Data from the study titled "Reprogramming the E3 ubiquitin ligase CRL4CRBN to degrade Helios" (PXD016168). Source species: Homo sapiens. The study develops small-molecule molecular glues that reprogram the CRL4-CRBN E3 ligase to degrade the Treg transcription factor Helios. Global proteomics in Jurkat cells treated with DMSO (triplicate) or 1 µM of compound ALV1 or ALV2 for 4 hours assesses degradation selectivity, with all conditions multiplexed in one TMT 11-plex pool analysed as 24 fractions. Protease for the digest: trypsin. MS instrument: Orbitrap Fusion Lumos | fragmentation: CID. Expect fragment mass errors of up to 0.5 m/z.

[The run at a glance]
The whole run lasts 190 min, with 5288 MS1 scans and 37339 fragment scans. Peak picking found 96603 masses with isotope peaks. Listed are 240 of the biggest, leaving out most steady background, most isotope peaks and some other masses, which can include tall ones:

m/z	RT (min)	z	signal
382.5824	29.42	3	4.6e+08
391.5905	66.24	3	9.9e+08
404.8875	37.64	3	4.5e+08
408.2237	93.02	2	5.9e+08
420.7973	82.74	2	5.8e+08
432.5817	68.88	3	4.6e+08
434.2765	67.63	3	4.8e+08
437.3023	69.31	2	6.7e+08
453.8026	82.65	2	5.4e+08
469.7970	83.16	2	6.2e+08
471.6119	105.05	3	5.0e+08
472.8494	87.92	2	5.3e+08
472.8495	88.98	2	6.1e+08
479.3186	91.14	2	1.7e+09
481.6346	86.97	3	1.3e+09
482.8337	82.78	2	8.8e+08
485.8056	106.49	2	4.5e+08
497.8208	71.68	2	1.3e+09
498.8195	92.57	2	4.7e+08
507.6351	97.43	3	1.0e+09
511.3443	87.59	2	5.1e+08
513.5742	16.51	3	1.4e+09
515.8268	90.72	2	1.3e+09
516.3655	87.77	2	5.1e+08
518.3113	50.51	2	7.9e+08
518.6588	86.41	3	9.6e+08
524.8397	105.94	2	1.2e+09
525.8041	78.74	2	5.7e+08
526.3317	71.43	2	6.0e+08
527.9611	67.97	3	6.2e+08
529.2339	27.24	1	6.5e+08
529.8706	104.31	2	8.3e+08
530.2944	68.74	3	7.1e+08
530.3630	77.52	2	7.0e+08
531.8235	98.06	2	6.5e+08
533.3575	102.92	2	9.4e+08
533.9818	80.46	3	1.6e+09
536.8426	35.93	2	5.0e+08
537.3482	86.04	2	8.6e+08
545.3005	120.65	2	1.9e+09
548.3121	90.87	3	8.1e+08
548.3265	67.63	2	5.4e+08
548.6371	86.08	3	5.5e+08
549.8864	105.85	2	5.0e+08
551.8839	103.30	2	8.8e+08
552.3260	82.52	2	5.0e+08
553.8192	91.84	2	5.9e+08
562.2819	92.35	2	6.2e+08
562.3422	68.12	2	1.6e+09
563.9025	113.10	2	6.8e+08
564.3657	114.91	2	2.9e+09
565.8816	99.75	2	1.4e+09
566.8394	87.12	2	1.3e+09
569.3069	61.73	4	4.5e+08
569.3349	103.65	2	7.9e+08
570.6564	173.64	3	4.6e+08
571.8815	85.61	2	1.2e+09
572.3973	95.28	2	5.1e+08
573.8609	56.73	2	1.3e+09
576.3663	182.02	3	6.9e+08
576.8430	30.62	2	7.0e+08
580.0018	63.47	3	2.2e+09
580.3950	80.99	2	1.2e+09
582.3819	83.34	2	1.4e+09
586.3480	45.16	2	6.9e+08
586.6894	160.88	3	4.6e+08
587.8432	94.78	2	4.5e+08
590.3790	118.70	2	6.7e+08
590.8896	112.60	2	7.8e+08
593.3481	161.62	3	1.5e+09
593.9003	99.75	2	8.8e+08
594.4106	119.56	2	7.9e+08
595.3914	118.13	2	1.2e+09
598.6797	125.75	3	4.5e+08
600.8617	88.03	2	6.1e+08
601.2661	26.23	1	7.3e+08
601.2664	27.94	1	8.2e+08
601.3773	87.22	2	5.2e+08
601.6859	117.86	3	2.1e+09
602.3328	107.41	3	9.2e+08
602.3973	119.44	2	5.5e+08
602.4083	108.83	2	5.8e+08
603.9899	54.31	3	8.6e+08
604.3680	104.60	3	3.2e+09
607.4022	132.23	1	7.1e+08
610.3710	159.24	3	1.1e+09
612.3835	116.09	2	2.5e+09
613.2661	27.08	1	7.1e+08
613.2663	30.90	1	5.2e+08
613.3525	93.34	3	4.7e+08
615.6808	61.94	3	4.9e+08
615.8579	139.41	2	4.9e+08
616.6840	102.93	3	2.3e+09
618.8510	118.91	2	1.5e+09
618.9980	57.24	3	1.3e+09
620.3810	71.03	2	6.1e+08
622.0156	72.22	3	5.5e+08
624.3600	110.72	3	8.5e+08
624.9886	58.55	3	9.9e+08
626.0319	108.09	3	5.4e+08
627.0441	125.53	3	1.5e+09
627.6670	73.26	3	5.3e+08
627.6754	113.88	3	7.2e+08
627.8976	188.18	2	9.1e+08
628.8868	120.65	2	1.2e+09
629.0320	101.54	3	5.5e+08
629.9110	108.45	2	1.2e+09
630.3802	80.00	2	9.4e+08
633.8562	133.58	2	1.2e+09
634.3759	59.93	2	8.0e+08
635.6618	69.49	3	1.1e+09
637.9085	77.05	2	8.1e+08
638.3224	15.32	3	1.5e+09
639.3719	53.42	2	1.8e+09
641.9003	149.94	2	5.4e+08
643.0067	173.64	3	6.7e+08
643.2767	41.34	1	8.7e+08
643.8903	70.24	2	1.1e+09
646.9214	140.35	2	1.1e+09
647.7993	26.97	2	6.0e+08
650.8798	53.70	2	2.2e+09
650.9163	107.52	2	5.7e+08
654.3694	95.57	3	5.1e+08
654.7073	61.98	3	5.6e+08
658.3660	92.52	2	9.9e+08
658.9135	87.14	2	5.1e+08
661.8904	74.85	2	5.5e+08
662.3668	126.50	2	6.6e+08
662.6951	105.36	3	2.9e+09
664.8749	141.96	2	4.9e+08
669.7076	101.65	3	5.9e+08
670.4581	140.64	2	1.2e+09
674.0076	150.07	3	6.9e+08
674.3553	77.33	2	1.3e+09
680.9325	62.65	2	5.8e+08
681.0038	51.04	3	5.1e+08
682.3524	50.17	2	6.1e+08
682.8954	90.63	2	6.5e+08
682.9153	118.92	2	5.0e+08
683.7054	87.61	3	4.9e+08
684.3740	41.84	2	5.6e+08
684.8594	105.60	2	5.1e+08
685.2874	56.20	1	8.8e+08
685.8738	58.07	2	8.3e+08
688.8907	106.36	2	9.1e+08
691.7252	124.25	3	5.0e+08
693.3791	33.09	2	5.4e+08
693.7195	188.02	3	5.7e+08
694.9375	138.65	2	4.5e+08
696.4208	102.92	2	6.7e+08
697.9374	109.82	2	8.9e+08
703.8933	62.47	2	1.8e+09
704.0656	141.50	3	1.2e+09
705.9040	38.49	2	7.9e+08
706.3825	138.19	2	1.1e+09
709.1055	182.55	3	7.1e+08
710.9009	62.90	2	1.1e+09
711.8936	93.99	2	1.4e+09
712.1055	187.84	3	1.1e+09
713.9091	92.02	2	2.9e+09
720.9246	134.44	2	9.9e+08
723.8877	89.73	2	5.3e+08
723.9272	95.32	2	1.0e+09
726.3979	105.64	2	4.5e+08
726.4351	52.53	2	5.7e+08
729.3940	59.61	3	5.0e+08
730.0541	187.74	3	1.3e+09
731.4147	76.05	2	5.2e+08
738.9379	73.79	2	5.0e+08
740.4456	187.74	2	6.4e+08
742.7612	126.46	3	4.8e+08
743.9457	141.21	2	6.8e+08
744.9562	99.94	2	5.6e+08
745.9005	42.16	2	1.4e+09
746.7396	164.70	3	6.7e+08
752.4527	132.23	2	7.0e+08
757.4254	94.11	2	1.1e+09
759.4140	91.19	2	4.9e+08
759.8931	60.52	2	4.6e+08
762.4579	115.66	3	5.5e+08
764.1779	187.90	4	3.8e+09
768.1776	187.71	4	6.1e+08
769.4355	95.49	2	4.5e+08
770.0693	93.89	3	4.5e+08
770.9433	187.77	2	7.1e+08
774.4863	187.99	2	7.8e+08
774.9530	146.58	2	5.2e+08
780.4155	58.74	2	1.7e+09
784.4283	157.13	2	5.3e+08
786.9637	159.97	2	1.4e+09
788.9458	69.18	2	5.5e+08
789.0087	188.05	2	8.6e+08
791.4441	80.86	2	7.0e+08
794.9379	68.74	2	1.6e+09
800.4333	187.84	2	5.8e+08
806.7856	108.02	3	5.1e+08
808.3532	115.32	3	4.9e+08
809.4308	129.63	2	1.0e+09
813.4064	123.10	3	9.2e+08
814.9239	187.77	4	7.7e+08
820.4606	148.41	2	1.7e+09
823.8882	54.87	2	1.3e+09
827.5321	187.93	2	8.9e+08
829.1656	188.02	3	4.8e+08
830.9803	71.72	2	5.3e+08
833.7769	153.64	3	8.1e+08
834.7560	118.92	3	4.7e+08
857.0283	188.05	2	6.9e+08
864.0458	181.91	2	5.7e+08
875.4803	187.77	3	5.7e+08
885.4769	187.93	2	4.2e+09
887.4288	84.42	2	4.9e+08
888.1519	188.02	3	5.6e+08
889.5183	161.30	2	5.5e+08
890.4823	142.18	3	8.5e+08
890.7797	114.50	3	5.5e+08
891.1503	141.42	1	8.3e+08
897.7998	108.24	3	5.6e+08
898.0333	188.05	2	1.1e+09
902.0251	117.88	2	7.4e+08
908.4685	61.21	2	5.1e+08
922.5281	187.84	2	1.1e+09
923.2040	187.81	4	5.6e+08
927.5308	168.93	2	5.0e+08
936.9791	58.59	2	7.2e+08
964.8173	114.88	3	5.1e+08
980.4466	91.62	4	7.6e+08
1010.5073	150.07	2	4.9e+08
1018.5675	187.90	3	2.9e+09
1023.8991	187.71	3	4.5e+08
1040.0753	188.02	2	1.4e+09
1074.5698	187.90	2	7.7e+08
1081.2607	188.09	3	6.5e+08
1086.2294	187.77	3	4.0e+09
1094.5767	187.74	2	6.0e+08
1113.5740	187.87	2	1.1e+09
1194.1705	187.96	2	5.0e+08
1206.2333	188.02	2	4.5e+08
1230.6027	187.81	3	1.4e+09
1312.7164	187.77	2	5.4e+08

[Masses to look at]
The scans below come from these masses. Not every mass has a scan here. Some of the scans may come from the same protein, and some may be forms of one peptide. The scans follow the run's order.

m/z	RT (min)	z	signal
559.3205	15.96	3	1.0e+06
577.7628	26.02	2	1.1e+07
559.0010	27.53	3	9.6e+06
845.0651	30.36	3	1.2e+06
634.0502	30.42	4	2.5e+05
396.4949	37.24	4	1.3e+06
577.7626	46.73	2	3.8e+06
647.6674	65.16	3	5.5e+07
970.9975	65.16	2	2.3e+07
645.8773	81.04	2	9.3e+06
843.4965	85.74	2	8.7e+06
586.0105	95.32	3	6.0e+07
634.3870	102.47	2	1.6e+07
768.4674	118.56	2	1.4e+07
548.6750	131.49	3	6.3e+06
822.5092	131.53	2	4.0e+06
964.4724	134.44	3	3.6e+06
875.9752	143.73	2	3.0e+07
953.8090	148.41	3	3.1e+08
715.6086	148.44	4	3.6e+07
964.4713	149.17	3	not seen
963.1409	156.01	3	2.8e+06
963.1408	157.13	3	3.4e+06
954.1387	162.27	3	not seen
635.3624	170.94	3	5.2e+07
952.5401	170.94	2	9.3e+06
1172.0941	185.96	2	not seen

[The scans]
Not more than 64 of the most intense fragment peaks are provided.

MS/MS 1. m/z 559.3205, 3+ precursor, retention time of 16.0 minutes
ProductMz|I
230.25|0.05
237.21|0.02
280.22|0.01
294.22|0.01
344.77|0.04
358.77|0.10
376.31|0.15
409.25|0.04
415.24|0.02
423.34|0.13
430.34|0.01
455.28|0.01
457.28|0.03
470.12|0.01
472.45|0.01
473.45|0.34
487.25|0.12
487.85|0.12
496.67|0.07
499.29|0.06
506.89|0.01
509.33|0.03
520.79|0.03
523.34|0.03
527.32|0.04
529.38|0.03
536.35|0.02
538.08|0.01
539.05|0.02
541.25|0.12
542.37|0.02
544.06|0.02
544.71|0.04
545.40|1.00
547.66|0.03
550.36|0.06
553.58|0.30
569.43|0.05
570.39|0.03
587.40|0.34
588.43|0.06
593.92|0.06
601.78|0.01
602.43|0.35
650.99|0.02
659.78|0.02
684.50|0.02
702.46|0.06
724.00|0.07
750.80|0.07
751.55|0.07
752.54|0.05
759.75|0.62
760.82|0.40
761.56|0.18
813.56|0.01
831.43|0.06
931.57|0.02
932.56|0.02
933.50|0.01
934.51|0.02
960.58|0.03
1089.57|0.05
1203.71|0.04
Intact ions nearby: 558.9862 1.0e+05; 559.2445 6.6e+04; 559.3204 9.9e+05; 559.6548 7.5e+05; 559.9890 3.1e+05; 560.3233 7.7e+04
Best candidate: (+229.16)-K(+229.16)EEEDNPK(+229.16) (0.99)
From: Cleavage and polyadenylation specificity factor subunit 1 (CPSF1, Q10570)
Assignments: y7^2+ or b5^2+ = 545.40, b6^2+ = 602.43, y2 = 473.45, y3 = 587.40, parent-H2O^3+ = 553.58, y1 = 376.31, b3^2+ = 423.34, b4^2+ = 487.85, b2^2+ = 358.77, y4 = 702.46, y3 isotope = 588.43, y5 = 831.43, y3-H2O = 569.43, b6 = 1203.71, y6 = 960.58, b7^2+ = 650.99

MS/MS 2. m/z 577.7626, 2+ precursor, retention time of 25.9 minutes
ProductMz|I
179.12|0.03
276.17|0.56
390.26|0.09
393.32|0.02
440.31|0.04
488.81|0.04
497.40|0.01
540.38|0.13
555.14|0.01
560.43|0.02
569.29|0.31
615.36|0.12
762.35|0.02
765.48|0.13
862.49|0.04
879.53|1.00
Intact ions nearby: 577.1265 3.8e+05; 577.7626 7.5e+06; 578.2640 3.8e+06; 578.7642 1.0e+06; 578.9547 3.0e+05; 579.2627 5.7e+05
Best candidate: (+229.16)-YM(+15.99)PQNPC(+57.02) (0.99)
From: Histone-binding protein RBBP4 (RBBP4, Q09028)
Assignments: b5 = 879.53, y2 = 276.17, b2 = 540.38, b4 = 765.48, y5 = 615.36, y3 = 390.26, b5-NH3 = 862.49, y1 = 179.12, y6 = 762.35, b1 = 393.32

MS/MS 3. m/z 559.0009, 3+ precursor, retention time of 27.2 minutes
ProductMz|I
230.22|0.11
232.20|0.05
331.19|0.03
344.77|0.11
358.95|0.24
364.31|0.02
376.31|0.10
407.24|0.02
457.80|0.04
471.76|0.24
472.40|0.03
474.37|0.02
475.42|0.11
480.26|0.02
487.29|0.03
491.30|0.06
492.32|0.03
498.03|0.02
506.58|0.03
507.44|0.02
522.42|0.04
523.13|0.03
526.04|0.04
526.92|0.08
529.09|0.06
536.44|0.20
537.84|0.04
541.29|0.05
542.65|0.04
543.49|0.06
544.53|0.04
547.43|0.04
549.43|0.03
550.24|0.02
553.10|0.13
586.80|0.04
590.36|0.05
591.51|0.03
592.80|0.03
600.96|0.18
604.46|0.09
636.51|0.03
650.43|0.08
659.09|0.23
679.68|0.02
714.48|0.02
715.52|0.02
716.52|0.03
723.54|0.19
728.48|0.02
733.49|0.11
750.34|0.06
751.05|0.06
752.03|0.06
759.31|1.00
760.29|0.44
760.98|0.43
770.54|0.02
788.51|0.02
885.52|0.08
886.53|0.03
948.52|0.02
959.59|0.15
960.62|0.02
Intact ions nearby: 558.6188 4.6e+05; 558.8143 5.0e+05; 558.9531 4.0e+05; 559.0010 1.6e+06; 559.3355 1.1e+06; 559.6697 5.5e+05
Best candidate: (+229.16)-EK(+229.16)PEEEVK(+229.16) (0.99)
From: Spliceosome-associated protein CWC27 homolog (CWC27, Q6UX04)
Assignments: b2^2+ or y4-NH3^2+ = 358.95, b4^2+ or y6-NH3^2+ = 471.76, y7^2+ = 659.09, b5^2+ = 536.44, b6^2+ = 600.96, y6 = 959.59, parent-H2O^3+ = 553.10, y4 = 733.49, y2 = 475.42, y1 = 376.31, y3 = 604.46, a1 = 331.19, b2 = 716.52, y6 isotope = 960.62, y6^2+ = 480.26

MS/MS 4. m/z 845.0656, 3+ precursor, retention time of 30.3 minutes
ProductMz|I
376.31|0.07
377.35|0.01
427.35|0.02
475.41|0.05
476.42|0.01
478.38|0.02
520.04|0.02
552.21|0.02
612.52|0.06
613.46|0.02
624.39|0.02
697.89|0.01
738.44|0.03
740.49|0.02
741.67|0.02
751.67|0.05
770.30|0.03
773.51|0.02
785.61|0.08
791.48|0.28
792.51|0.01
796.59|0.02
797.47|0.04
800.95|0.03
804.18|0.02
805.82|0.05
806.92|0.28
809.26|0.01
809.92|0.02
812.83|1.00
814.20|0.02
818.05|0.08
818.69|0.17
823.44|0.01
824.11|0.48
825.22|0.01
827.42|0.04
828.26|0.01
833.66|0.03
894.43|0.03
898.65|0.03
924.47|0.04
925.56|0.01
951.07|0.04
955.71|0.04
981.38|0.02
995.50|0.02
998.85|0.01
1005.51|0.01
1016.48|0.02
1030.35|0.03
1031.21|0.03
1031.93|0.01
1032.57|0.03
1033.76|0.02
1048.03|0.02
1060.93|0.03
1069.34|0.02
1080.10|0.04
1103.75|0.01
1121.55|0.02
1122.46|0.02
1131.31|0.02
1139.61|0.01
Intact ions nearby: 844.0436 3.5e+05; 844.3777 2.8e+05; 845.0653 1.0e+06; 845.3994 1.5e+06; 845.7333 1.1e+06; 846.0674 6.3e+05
Best candidate: (+229.16)-S(+79.97)QVNGEAGSYEM(+15.99)TNQHVK(+229.16) (0.95)
From: CTD small phosphatase-like protein 2 (CTDSPL2, Q05D32)
Assignments: parent-H3PO4^3+ = 812.83, b13-H3PO4^2+ = 791.48, y1 = 376.31, y3 = 612.52, y2 = 475.41, b6 = 924.47, b4 = 738.44, y14^2+ = 898.65, y3 isotope = 613.46, b7 = 995.50, b6 isotope = 925.56, y2 isotope = 476.42, y1 isotope = 377.35, b9 = 1139.61

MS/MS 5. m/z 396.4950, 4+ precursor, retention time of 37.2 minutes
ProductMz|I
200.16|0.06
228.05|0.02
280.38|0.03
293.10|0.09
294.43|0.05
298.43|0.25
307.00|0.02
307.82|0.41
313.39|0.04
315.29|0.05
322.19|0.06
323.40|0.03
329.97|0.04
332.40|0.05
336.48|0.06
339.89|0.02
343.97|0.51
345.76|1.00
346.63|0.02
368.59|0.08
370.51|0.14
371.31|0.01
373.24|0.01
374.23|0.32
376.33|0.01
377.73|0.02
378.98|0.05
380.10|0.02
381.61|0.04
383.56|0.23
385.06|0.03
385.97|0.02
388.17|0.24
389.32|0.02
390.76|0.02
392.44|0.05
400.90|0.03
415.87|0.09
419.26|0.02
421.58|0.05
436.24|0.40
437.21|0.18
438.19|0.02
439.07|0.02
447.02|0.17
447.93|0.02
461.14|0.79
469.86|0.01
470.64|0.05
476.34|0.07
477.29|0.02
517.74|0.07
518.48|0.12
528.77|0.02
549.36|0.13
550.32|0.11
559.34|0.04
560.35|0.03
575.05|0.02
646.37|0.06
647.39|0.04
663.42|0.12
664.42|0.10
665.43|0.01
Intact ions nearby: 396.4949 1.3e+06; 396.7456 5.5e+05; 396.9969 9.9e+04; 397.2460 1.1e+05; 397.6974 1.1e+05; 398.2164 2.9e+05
Best candidate: (+229.16)-K(+229.16)VPHNINFR (0.99)
From: Cleavage and polyadenylation specificity factor subunit 1 (CPSF1, Q10570)
Assignments: b5^3+ = 345.76, b4^2+ = 461.14, b2^2+ = 343.97, b4^3+ = 307.82, y3 = 436.24, b6^3+ or b3-H2O^2+ = 383.56, y4 = 549.36, y5 = 663.42, y2 = 322.19, y5^2+ = 332.40, y6^2+ = 400.90

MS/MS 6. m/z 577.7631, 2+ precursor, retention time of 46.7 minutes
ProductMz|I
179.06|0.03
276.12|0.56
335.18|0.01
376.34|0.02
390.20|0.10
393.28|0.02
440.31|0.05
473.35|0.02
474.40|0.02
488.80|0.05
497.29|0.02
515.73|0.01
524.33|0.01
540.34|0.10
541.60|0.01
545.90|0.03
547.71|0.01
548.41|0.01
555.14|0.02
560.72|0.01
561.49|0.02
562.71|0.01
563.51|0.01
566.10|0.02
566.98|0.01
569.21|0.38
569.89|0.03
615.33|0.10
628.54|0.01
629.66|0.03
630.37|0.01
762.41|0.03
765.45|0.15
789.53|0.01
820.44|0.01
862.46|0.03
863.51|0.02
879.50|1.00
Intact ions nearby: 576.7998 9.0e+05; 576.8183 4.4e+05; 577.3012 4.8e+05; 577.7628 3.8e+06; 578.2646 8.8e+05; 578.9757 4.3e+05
Same precursor as scan 2, but 21 min later. Shared peaks include scan 2's b2, b4, b5, y1, y2, y3, y5 and y6.
Best candidate: (+229.16)-YM(+15.99)PQNPC(+57.02) (0.99)
From: Histone-binding protein RBBP4 (RBBP4, Q09028)
Assignments: b5 = 879.50, y2 = 276.12, parent-H2O^2+ = 569.21, b4 = 765.45, b2 = 540.34, y3 = 390.20, y5 = 615.33, y1 = 179.06, b5-NH3 = 862.46, y6 = 762.41

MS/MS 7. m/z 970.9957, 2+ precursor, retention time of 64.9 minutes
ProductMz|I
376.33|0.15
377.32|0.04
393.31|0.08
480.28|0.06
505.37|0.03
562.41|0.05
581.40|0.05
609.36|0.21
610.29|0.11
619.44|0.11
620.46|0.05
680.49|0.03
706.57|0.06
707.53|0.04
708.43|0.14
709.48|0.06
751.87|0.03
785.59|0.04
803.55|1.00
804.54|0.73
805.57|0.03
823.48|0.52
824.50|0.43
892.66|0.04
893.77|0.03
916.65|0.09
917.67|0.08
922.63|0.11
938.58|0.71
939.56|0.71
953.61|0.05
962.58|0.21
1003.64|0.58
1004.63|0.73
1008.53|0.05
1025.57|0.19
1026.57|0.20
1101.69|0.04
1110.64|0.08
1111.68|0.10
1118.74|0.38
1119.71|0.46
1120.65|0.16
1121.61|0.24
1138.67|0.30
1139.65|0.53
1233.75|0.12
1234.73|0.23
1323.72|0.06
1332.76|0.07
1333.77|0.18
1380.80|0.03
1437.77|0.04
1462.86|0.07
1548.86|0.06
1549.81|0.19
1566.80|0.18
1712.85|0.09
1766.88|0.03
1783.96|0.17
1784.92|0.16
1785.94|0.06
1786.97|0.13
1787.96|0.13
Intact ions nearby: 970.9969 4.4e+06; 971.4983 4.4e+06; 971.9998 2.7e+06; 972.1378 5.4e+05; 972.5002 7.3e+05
Best candidate: (+229.16)-YSEVDDSLPSGGEK(+229.16) (0.99)
From: CTD small phosphatase-like protein 2 (CTDSPL2, Q05D32)
Assignments: y6 = 803.55, b6 = 938.58, y8 = 1003.64, b5 = 823.48, y9 = 1118.74, b8 = 1138.67, b8-NH3 = 1121.61, b3 = 609.36, b7 = 1025.57, y1 = 376.33, b4 = 708.43, y10 = 1233.75, y4 = 619.44, y7 = 916.65, b1 = 393.31, a8 = 1110.64, y11 = 1332.76, y5 = 706.57, b2 = 480.28, y13 = 1548.86, b4 isotope = 709.48, b7-NH3 = 1008.53, y4 isotope = 620.46, y3 = 562.41, a3 = 581.40, y6-H2O = 785.59, y9-NH3 = 1101.69, y1 isotope = 377.32, y2 = 505.37, a4 = 680.49

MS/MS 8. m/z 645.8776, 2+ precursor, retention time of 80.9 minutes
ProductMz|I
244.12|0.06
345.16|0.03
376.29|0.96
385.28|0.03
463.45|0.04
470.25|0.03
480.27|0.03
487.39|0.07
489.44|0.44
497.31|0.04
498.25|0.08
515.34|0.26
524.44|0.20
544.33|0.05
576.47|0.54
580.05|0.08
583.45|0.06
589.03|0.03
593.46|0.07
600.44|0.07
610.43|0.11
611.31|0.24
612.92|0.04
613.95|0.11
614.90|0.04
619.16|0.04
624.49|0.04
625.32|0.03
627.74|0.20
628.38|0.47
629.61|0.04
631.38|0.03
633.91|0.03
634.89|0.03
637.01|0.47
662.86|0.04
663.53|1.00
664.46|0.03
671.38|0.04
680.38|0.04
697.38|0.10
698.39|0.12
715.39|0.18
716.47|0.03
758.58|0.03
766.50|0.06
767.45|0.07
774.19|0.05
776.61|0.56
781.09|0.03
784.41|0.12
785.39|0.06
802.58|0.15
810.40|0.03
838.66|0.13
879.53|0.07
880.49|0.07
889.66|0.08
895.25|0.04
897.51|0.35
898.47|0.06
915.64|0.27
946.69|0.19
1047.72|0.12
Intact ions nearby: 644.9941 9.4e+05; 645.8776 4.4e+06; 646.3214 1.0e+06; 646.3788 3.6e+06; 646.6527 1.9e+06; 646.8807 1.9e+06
Best candidate: NETGLLSSIK(+229.16) (0.99)
From: CTD small phosphatase-like protein 2 (CTDSPL2, Q05D32)
Assignments: y4 = 663.53, y1 = 376.29, y5 = 776.61, y3 = 576.47, parent-H2O^2+ = 637.01, b6 = 628.38, y2 = 489.44, b9-H2O = 897.51, b9 = 915.64, b5 = 515.34, b6-NH3 = 611.31, y8^2+ = 524.44, y7 = 946.69, b7 = 715.39, b8 = 802.58, b7-NH3 = 698.39, y8 = 1047.72, b8-H2O = 784.41, b6-H2O = 610.43, b7-H2O = 697.38, y9-H2O^2+ = 580.05, b5-NH3 = 498.25, y6 = 889.66, a6 = 600.44, b2 = 244.12, b5-H2O = 497.31, b3 = 345.16, y9^2+ = 589.03, b7 isotope = 716.47, y5-H2O = 758.58, b4-NH3 = 385.28, y4 isotope = 664.46

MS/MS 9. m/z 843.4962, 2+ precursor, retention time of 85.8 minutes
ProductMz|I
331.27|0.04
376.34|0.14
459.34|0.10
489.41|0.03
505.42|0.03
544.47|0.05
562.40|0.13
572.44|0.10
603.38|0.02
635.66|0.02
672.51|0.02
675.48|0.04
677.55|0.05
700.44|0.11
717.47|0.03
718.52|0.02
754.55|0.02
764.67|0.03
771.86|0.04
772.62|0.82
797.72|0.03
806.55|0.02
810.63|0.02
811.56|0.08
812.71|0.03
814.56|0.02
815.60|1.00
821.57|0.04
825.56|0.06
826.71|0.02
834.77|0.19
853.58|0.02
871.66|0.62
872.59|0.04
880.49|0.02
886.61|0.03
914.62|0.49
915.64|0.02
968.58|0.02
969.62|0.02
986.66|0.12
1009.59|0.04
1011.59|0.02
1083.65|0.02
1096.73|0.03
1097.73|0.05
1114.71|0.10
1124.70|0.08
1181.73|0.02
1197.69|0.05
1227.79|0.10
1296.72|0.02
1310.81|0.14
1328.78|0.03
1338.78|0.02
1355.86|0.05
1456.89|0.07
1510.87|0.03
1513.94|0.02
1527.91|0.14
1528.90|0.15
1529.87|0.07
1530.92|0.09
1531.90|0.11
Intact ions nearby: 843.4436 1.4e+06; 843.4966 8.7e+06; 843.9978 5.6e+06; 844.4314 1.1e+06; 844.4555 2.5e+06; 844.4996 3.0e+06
Best candidate: (+229.16)-TQLQDVPLGEK(+229.16) (0.99)
From: Lysine-specific histone demethylase 2 (KDM1B, Q8NB78)
Assignments: b5 = 815.60, y5 = 772.62, y6 = 871.66, b6 = 914.62, parent-H2O^2+ = 834.77, b10 = 1310.81, y1 = 376.34, y3 = 562.40, y7 = 986.66, b4 = 700.44, y8 = 1114.71, y9 = 1227.79, b2 = 459.34, b3 = 572.44, b8 = 1124.70, y10 = 1355.86, y8-NH3 = 1097.73, b1 = 331.27, y4 = 675.48, y6 isotope = 872.59, a6 = 886.61, y2 = 505.42, b9 = 1181.73, b6 isotope = 915.64, a4 = 672.51, y5-H2O = 754.55, y7-NH3 = 969.62, y10-NH3 = 1338.78, y6-H2O = 853.58, b7 = 1011.59

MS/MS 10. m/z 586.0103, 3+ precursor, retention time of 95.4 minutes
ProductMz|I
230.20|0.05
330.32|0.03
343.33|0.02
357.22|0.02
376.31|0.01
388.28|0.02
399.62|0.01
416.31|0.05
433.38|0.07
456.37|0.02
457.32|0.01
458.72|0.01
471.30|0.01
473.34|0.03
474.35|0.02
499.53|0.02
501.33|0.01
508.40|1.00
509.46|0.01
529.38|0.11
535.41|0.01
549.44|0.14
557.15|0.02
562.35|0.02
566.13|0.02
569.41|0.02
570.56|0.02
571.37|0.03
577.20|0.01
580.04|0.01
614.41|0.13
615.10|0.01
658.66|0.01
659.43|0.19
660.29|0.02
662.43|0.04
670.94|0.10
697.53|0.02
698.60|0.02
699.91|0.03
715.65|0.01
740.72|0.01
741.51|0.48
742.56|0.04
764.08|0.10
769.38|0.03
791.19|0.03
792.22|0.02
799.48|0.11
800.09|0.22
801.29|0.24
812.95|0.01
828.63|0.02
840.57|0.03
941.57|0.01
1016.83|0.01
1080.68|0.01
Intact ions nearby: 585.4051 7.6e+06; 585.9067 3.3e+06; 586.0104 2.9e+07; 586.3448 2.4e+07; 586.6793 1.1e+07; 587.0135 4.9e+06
Best candidate: (+229.16)-WLPDVTRPEGK(+229.16) (0.99)
From: Histone-binding protein RBBP4 (RBBP4, Q09028)
Assignments: y7^2+ = 508.40, b4 = 741.51, y4 = 659.43, b7^2+ = 549.44, y9^2+ = 614.41, b2 = 529.38, y10^2+ = 670.94, y2 = 433.38, b4 isotope = 742.56, y4^2+ = 330.32, b5 = 840.57, y8^2+ = 566.13, y4 isotope = 660.29

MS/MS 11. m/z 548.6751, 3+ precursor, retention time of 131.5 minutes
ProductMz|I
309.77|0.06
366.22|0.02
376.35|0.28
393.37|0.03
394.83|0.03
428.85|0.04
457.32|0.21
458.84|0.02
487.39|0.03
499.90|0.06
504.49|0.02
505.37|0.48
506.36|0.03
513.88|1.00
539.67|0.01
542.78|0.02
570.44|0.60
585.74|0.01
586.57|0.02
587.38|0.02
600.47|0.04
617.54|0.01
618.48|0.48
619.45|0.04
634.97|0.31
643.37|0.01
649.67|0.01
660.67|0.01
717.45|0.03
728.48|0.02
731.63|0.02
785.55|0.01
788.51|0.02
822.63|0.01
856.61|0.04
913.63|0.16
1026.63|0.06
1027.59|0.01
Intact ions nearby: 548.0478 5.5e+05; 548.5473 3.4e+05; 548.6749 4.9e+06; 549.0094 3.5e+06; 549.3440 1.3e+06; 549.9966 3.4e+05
Best candidate: (+229.16)-AINSLGAGIIEK(+229.16) (0.99)
From: Lysine-specific histone demethylase 2 (KDM1B, Q8NB78)
Assignments: b9^2+ = 513.88, b10^2+ = 570.44, y2 = 505.37, y3 = 618.48, b11^2+ = 634.97, y1 = 376.35, b8^2+ = 457.32, b8 = 913.63, y3^2+ = 309.77, b9 = 1026.63, b7^2+ = 428.85, y3 isotope = 619.45, b7 = 856.61, y3-H2O = 600.47, b6^2+ = 393.37, y2-H2O = 487.39, y5^2+ = 394.83, b5 = 728.48, y5 = 788.51, b6 = 785.55, b9 isotope = 1027.59

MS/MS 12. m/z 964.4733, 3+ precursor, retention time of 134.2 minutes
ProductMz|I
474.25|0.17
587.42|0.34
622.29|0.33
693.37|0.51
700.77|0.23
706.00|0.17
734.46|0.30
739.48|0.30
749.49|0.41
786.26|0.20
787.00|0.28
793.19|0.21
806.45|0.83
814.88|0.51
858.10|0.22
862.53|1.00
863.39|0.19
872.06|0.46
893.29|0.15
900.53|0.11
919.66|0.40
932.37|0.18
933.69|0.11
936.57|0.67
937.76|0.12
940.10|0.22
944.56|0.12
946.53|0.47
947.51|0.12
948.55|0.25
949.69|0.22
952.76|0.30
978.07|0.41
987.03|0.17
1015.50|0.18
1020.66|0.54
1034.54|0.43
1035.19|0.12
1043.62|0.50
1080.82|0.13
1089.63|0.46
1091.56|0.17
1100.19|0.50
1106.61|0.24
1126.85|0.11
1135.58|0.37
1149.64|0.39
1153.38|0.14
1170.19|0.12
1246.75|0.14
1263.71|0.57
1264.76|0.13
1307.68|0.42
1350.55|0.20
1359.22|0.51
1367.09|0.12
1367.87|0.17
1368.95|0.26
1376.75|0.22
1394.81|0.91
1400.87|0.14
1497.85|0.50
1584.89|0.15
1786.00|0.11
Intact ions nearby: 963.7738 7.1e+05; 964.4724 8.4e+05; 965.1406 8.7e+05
Best candidate: (+229.16)-DEIFQVQW(+31.99)SPHNETILASSGTDR (0.90)
From: Histone-binding protein RBBP4 (RBBP4, Q09028)
Assignments: b5 = 862.53, b9 = 1394.81, y8 = 806.45, b13^2+ = 936.57, y12 = 1263.71, y10 = 1020.66, b22^2+ = 1359.22, b11^2+ = 814.88, y7 = 693.37, b16^2+ = 1100.19, b15^2+ = 1043.62, y14 = 1497.85, b7 = 1089.63, b12^2+ = 872.06, b15-H2O^2+ = 1034.54, b8 = 1307.68, b14-H2O^2+ = 978.07, y14^2+ = 749.49, y9 = 919.66, y11 = 1149.64, b17^2+ = 1135.58, b3 = 587.42, y6 = 622.29, b4 = 734.46, y13^2+ = 700.77, b9-H2O = 1376.75, y15^2+ = 793.19, b5 isotope = 863.39, y18^2+ = 1015.50, b14^2+ = 987.03, b2 = 474.25, y15 = 1584.89, y20^2+ = 1153.38, y13 = 1400.87, y12 isotope = 1264.76, b18-H2O^2+ = 1170.19, b6-NH3 = 944.56, b17-H2O^2+ = 1126.85

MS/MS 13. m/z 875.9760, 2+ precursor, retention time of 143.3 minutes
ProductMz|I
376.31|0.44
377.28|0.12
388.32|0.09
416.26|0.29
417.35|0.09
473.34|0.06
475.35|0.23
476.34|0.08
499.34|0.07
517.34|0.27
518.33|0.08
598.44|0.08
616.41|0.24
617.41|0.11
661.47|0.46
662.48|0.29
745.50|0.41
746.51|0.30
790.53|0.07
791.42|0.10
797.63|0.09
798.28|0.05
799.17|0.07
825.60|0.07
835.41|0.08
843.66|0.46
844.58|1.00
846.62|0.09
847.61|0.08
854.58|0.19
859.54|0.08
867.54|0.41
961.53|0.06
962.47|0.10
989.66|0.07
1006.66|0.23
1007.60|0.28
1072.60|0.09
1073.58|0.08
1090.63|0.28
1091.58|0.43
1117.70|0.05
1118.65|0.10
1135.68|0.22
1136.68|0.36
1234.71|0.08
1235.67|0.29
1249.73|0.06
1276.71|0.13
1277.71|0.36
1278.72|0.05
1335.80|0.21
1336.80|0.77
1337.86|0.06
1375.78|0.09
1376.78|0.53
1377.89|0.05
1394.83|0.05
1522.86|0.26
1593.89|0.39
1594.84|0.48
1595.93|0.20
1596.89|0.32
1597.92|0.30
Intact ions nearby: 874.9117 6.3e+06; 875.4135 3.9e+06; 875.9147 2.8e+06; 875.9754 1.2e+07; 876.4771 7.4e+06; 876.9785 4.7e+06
Best candidate: (+229.16)-WTVEESEWVK(+229.16) (0.99)
From: Telomeric repeat-binding factor 2 (TERF2, Q15554)
Assignments: y3 = 661.47, y1 = 376.31, b4 = 745.50, b1 = 416.26, b7 = 1090.63, b2 = 517.34, b3 = 616.41, y2 = 475.35, y6 = 1006.66, y7 = 1135.68, y9 = 1335.80, b8 = 1276.71, y1 isotope = 377.28, b3 isotope = 617.41, y7-NH3 = 1118.65, b9 = 1375.78, b7-H2O = 1072.60, a1 = 388.32, b1 isotope = 417.35, y8 = 1234.71, b2 isotope = 518.33, y2 isotope = 476.34, b3-H2O = 598.44, y5-H2O = 859.54, b2-H2O = 499.34, y4 = 790.53, y6-NH3 = 989.66, b6 = 961.53, y7-H2O = 1117.70

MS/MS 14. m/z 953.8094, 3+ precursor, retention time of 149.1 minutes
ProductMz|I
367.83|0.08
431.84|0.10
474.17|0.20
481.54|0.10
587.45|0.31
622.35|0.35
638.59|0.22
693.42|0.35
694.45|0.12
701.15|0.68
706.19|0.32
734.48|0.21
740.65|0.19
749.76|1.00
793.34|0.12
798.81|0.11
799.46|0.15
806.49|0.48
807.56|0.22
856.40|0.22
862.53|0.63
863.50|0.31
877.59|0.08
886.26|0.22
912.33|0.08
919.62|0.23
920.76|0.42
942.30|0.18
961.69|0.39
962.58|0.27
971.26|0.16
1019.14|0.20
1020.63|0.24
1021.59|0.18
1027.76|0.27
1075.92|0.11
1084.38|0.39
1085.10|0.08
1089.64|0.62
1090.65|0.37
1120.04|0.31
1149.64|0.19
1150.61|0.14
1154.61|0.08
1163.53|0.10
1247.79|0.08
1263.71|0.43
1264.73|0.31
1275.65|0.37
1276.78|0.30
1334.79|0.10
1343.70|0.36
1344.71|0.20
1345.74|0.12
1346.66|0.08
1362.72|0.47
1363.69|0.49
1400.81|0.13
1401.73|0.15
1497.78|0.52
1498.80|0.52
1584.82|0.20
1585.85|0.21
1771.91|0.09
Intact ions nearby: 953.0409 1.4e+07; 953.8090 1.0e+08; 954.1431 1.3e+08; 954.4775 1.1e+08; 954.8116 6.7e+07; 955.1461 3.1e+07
Against scan 12, the neutral mass is about 31.99 Da lighter. The peaks in common include that scan's y11, y12, y13, y13^2+, y14, y14^2+, y15 and y15^2+. Moved by the same mass, divided by the ion's charge: scan 12's b8 to 1275.65, b9 to 1362.72, b11^2+ to 798.81, b12^2+ to 856.40, b13^2+ to 920.76.
Best candidate: (+229.16)-DEIFQVQWSPHNETILASSGTDR (0.99)
From: Histone-binding protein RBBP4 (RBBP4, Q09028)
Assignments: y14^2+ = 749.76, y13^2+ = 701.15, b5 = 862.53, b7 = 1089.64, y14 = 1497.78, y14 isotope = 1498.80, b9 isotope = 1363.69, y8 = 806.49, b9 = 1362.72, y12 = 1263.71, b13^2+ = 920.76, b6 = 961.69, b16^2+ = 1084.38, b8 = 1275.65, b7 isotope = 1090.65, y6 = 622.35, y7 = 693.42, b17^2+ = 1120.04, b3 = 587.45, y12 isotope = 1264.73, b5 isotope = 863.50, b8 isotope = 1276.78, b15^2+ = 1027.76, b6 isotope = 962.58, y10 = 1020.63, y9 = 919.62, y16^2+ = 886.26, b12^2+ = 856.40, y8 isotope = 807.56, b8^2+ = 638.59, b4 = 734.48, y15 isotope = 1585.85, b2 = 474.17, y15 = 1584.82, y11 = 1149.64, y14-H2O^2+ = 740.65, y10 isotope = 1021.59, b14^2+ = 971.26, y11 isotope = 1150.61, y13 = 1400.81, y7 isotope = 694.45, y15^2+ = 793.34, b11^2+ = 798.81, b18^2+ = 1163.53, b5^2+ = 431.84, b6^2+ = 481.54, b4^2+ = 367.83

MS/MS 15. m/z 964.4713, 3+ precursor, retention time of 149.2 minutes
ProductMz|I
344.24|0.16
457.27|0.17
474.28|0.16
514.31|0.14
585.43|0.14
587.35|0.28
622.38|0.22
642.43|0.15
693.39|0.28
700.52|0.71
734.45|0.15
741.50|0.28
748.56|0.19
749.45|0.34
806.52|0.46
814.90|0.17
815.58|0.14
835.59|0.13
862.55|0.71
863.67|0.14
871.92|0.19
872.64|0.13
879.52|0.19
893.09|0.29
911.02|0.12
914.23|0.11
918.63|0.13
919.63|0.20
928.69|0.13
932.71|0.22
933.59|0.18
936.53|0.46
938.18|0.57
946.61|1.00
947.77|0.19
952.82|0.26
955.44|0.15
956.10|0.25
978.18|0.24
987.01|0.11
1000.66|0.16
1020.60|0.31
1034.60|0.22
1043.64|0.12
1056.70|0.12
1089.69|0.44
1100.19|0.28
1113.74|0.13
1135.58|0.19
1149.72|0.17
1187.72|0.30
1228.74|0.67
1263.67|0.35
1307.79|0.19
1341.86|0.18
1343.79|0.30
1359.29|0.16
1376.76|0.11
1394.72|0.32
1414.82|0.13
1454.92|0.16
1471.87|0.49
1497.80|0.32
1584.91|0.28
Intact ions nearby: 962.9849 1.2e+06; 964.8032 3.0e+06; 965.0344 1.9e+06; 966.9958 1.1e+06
The same precursor as scan 12, but 15 min later. Recurring here: that scan's y8, y9, y10, y11, y12, y14, y14^2+ and y15.
Best candidate: (+229.16)-DEIFQVQW(+31.99)SPHNETILASSGTDR (0.90)
From: Histone-binding protein RBBP4 (RBBP4, Q09028)
Assignments: b5 = 862.55, y8 = 806.52, b13^2+ = 936.53, b7 = 1089.69, y12 = 1263.67, y14^2+ = 749.45, b9 = 1394.72, y14 = 1497.80, y10 = 1020.60, y16-H2O^2+ = 893.09, y7 = 693.39, y15 = 1584.91, b16^2+ = 1100.19, b3 = 587.35, b14-H2O^2+ = 978.18, y6 = 622.38, b15-H2O^2+ = 1034.60, y9 = 919.63, b12^2+ = 871.92, b8 = 1307.79, b17^2+ = 1135.58, b11^2+ = 814.90, y11 = 1149.72, b22^2+ = 1359.29, b2 = 474.28, b4 = 734.45, b5 isotope = 863.67, b15^2+ = 1043.64, b9-H2O = 1376.76, b14^2+ = 987.01

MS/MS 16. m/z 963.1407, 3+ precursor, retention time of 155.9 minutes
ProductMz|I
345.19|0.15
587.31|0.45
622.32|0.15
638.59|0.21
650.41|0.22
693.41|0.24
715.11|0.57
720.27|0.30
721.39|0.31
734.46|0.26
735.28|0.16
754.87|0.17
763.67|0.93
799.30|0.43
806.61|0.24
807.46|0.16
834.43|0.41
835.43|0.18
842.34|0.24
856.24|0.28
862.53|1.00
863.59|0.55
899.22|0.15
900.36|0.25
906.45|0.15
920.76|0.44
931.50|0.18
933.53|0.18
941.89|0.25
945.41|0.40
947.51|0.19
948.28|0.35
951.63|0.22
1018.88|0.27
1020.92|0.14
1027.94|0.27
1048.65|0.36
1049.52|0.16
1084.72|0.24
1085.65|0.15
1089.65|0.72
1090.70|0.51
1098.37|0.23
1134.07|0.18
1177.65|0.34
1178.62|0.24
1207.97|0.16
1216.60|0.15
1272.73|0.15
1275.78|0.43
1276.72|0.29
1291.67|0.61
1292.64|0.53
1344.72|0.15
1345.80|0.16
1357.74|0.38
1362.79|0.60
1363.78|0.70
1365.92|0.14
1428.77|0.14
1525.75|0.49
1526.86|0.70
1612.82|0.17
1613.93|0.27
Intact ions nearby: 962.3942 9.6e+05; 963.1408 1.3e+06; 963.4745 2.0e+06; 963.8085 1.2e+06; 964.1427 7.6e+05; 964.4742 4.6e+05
Best candidate: (+229.16)-DEIFQVQWSPHNETILASS(+27.99)GTDR (0.30) / (+229.16)-DEIFQVQWSPHNETILAS(+27.99)SGTDR (0.30) / (+229.16)-DEIFQVQWSPHNETILASSGT(+27.99)DR (0.20)
Localization is not certain.
From: Histone-binding protein RBBP4 (RBBP4, Q09028)
Assignments for the leading candidate: b5 = 862.53, y14^2+ = 763.67, b7 = 1089.65, y12 = 1291.67, b9 = 1362.79, y13^2+ = 715.11, b5 isotope = 863.59, y12 isotope = 1292.64, b7 isotope = 1090.70, y14 = 1525.75, b3 = 587.31, b13^2+ = 920.76, b8 = 1275.78, b11^2+ = 799.30, y8 = 834.43, y10 = 1048.65, y11 = 1177.65, y7 = 721.39, b8 isotope = 1276.72, b12^2+ = 856.24, b15^2+ = 1027.94, b4 = 734.46, y16^2+ = 900.36, y11 isotope = 1178.62, y6 = 650.41, b8^2+ = 638.59, y9 = 947.51, y8 isotope = 835.43, y15 = 1612.82, b9-NH3 = 1345.80, y10 isotope = 1049.52, y21^2+ = 1207.97, b4 isotope = 735.28, b9-H2O = 1344.72, b1 = 345.19, y13 = 1428.77

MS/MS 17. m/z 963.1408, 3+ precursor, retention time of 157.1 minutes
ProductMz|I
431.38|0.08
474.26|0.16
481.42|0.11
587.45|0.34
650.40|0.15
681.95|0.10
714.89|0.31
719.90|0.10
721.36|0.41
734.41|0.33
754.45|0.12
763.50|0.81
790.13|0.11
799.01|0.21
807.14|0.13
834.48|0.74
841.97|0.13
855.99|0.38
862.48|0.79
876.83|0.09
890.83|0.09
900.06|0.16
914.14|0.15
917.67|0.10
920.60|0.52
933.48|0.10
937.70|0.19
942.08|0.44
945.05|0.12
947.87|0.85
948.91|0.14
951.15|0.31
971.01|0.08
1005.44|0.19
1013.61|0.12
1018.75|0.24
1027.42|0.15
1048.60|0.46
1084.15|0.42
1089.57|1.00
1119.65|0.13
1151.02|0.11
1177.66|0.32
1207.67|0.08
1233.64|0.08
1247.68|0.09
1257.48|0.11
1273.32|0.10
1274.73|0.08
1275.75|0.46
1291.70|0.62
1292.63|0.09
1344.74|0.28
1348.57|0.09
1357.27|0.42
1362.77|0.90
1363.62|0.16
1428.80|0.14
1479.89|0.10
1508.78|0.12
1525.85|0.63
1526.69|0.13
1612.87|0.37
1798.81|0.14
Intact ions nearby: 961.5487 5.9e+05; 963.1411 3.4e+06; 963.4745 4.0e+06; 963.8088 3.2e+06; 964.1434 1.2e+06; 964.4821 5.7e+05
Best candidate: (+229.16)-DEIFQVQWSPHNETILAS(+27.99)SGTDR (0.35) / (+229.16)-DEIFQVQWSPHNETILASS(+27.99)GTDR (0.35) / (+229.16)-DEIFQVQWSPHNETILASSGT(+27.99)DR (0.20)
Localization is not certain.
From: Histone-binding protein RBBP4 (RBBP4, Q09028)
Assignments for the leading candidate: b7 = 1089.57, b9 = 1362.77, y14^2+ = 763.50, b5 = 862.48, y8 = 834.48, y14 = 1525.85, y12 = 1291.70, b13^2+ = 920.60, y10 = 1048.60, b8 = 1275.75, b16^2+ = 1084.15, b22^2+ = 1357.27, y7 = 721.36, b12^2+ = 855.99, y15 = 1612.87, b3 = 587.45, b4 = 734.41, y11 = 1177.66, y13^2+ = 714.89, b9-H2O = 1344.74, b15-H2O^2+ = 1018.75, b11^2+ = 799.01, b9 isotope = 1363.62, y16^2+ = 900.06, b2 = 474.26, b15^2+ = 1027.42, y6 = 650.40, y13 = 1428.80, y16 = 1798.81, y14 isotope = 1526.69, y15^2+ = 807.14, b17^2+ = 1119.65, y14-NH3 = 1508.78, y14-H2O^2+ = 754.45, y18^2+ = 1013.61, y20^2+ = 1151.02, b11-H2O^2+ = 790.13, b6^2+ = 481.42, b9^2+ = 681.95, y12 isotope = 1292.63, b14^2+ = 971.01, y4-NH3 = 431.38, y21^2+ = 1207.67

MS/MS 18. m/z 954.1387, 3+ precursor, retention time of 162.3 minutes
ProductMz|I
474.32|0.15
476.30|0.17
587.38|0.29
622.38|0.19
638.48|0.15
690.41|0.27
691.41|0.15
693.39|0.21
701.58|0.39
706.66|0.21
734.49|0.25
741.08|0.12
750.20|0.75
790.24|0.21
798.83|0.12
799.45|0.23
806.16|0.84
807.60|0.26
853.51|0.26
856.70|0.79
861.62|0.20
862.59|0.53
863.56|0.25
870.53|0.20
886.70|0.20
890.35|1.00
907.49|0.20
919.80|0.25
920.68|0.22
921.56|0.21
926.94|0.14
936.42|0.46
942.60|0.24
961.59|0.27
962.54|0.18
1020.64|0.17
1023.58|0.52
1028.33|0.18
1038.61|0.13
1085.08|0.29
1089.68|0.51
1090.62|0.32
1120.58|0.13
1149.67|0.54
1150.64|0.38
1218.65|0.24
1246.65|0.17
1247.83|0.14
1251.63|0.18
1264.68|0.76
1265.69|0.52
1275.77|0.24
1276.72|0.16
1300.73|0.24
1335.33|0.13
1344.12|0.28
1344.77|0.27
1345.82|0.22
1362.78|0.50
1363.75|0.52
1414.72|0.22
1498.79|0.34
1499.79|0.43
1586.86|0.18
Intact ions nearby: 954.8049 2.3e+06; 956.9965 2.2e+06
Against scan 14, the neutral mass is about 0.99 Da heavier. Recurring here: that scan's b12^2+, y6, y7, y10, y11, y13^2+, y14^2+ and y16^2+.
Best candidate: (+229.16)-DEIFQVQWSPHN(+0.98)ETILASSGTDR (0.98)
From: Histone-binding protein RBBP4 (RBBP4, Q09028)
Assignments: b12^2+ = 856.70, y12 = 1264.68, y14^2+ = 750.20, y11 = 1149.67, b5 = 862.59, b9 isotope = 1363.75, y12 isotope = 1265.69, b7 = 1089.68, b9 = 1362.78, y13^2+ = 701.58, y11 isotope = 1150.64, y14 = 1498.79, b7 isotope = 1090.62, b3 = 587.38, b22^2+ = 1344.12, b9-H2O = 1344.77, b6 = 961.59, b4 = 734.49, b5 isotope = 863.56, b8 = 1275.77, b9-H2O isotope = 1345.82, y7 = 693.39, y16^2+ = 886.70, y6 = 622.38, b6 isotope = 962.54, b15^2+ = 1028.33, y12-H2O = 1246.65, y10 = 1020.64, b8 isotope = 1276.72, b2 = 474.32, y12-H2O isotope = 1247.83, y14-H2O^2+ = 741.08, b11^2+ = 798.83

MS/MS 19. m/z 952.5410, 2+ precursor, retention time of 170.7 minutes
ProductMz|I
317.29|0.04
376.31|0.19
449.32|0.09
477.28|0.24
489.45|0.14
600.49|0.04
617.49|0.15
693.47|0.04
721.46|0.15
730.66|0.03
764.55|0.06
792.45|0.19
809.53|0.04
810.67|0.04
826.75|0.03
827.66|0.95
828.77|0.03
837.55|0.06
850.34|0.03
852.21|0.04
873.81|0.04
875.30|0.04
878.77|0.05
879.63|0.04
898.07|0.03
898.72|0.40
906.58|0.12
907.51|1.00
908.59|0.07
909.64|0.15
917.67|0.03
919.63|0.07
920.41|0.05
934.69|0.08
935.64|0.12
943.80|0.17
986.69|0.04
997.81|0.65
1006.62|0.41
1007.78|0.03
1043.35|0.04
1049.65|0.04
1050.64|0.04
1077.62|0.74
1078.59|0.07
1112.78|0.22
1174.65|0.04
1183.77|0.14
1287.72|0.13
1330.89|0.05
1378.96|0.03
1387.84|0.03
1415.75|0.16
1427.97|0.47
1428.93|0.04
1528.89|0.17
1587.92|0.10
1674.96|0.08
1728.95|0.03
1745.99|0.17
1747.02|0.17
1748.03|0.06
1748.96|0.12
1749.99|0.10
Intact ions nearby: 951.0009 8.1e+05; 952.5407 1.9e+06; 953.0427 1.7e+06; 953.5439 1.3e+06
Best candidate: (+229.16)-SC(+57.02)PFADVAPLQLK(+229.16) (0.99)
From: Apoptosis regulatory protein Siva (SIVA1, O15304)
Assignments: b6 = 907.51, y5 = 827.66, b8 = 1077.62, y7 = 997.81, y11 = 1427.97, b7 = 1006.62, y6 = 898.72, b2 = 477.28, y8 = 1112.78, y1 = 376.31, b5 = 792.45, parent-H2O^2+ = 943.80, b12 = 1528.89, b11 = 1415.75, y3 = 617.49, b4 = 721.46, y2 = 489.45, y9 = 1183.77, b10 = 1287.72, y12 = 1587.92, a2 = 449.32, b8 isotope = 1078.59, b6 isotope = 908.59, a5 = 764.55, y10 = 1330.89, a4 = 693.47, y5-NH3 = 810.67, y3-NH3 = 600.49, y5-H2O = 809.53, y11 isotope = 1428.93, b1 = 317.29, b9 = 1174.65, a8 = 1049.65, y4 = 730.66, a11 = 1387.84, b7 isotope = 1007.78, y5 isotope = 828.77

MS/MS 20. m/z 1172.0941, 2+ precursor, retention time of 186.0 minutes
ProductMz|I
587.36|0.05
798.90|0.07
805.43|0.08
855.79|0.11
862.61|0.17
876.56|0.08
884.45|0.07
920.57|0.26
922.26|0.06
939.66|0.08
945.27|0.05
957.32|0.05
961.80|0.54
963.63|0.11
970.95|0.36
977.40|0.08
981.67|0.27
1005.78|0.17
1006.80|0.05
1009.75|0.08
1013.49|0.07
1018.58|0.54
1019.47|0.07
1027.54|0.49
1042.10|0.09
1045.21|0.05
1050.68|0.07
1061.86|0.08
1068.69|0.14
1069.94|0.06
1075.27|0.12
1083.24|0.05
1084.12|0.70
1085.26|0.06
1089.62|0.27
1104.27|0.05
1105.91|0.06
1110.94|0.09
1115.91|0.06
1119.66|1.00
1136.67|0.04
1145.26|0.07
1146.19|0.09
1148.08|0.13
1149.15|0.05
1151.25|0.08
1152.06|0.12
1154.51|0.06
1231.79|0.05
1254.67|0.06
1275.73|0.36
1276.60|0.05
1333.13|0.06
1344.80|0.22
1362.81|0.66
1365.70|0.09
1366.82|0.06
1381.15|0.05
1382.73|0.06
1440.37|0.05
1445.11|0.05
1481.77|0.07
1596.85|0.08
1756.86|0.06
Relative to scan 14, this peptide measures about 516.23 Da lighter. The peaks in common include scan 14's b7, b8, b9, b13^2+, b14^2+, b15^2+, b16^2+ and b17^2+. Shifted by that mass: scan 14's y13 to 884.45 (y8 here), y14 to 981.67 (y9 here), y15 to 1068.69 (y10 here).
Best candidate: (+229.16)-DEIFQVQWSPHNETILAS (0.99)
From: Histone-binding protein RBBP4 (RBBP4, Q09028)
Assignments: b17^2+ = 1119.66, b16^2+ = 1084.12, b9 = 1362.81, b6 = 961.80, b15^2+ = 1027.54, b8 = 1275.73, b14^2+ = 970.95, b7 = 1089.62, y9 = 981.67, b13^2+ = 920.57, b9-H2O = 1344.80, b5 = 862.61, y10 = 1068.69, y9-H2O = 963.63, y12-NH3 = 1365.70, b11 = 1596.85, y14^2+ = 805.43, y8 = 884.45, y10-H2O = 1050.68, y13 = 1481.77, y15 = 1756.86, y12 = 1382.73, y12-NH3 isotope = 1366.82, y11 = 1254.67, b8 isotope = 1276.60, b3 = 587.36

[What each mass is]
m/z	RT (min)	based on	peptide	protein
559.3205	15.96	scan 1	(+229.16)-K(+229.16)EEEDNPK(+229.16)	CPSF1
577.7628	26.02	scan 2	(+229.16)-YM(+15.99)PQNPC(+57.02)	RBBP4
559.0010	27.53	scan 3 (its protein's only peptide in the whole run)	(+229.16)-EK(+229.16)PEEEVK(+229.16)	CWC27 (rests on one peptide)
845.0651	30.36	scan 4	(+229.16)-S(+79.97)QVNGEAGSYEM(+15.99)TNQHVK(+229.16)	CTDSPL2
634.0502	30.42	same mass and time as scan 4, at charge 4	(+229.16)-S(+79.97)QVNGEAGSYEM(+15.99)TNQHVK(+229.16)	CTDSPL2
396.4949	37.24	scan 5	(+229.16)-K(+229.16)VPHNINFR	CPSF1
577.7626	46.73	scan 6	(+229.16)-YM(+15.99)PQNPC(+57.02)	RBBP4
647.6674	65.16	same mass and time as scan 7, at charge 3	(+229.16)-YSEVDDSLPSGGEK(+229.16)	CTDSPL2
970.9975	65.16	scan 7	(+229.16)-YSEVDDSLPSGGEK(+229.16)	CTDSPL2
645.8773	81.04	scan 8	NETGLLSSIK(+229.16)	CTDSPL2
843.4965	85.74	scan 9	(+229.16)-TQLQDVPLGEK(+229.16)	KDM1B
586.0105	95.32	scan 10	(+229.16)-WLPDVTRPEGK(+229.16)	RBBP4
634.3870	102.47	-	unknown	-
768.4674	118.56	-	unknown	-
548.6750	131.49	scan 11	(+229.16)-AINSLGAGIIEK(+229.16)	KDM1B
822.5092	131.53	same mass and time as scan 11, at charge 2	(+229.16)-AINSLGAGIIEK(+229.16)	KDM1B
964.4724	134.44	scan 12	(+229.16)-DEIFQVQW(+31.99)SPHNETILASSGTDR	RBBP4
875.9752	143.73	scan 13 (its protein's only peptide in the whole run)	(+229.16)-WTVEESEWVK(+229.16)	TERF2 (rests on one peptide)
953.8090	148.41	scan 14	(+229.16)-DEIFQVQWSPHNETILASSGTDR	RBBP4
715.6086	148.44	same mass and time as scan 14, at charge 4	(+229.16)-DEIFQVQWSPHNETILASSGTDR	RBBP4
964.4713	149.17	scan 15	(+229.16)-DEIFQVQW(+31.99)SPHNETILASSGTDR	RBBP4
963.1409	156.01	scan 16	(+229.16)-DEIFQVQWSPHNETILASS(+27.99)GTDR (site uncertain)	RBBP4
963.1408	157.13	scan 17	(+229.16)-DEIFQVQWSPHNETILAS(+27.99)SGTDR (site uncertain)	RBBP4
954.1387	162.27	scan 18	(+229.16)-DEIFQVQWSPHN(+0.98)ETILASSGTDR	RBBP4
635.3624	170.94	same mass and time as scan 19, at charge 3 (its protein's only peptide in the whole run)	(+229.16)-SC(+57.02)PFADVAPLQLK(+229.16)	SIVA1 (rests on one peptide)
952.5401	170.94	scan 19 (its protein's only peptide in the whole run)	(+229.16)-SC(+57.02)PFADVAPLQLK(+229.16)	SIVA1 (rests on one peptide)
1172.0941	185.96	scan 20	(+229.16)-DEIFQVQWSPHNETILAS	RBBP4

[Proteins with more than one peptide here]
- Scans 1 and 5: 2 peptides of Cleavage and polyadenylation specificity factor subunit 1 (CPSF1, Q10570). These scans cover residues 544-551 and 894-902 of its 1443 residues.
- Scans 2, 6, 10, 12, 14, 15, 16, 17, 18 and 20: 4 peptides of Histone-binding protein RBBP4 (RBBP4, Q09028). These scans cover residues 49-59, 132-138 and 318-340 of its 425 residues.
- Scans 4, 7 and 8: 3 peptides of CTD small phosphatase-like protein 2 (CTDSPL2, Q05D32). These scans cover residues 27-40, 44-53 and 104-121 of its 466 residues.
- Scans 9 and 11: 2 peptides of Lysine-specific histone demethylase 2 (KDM1B, Q8NB78). These scans cover residues 502-512 and 650-661 of its 822 residues.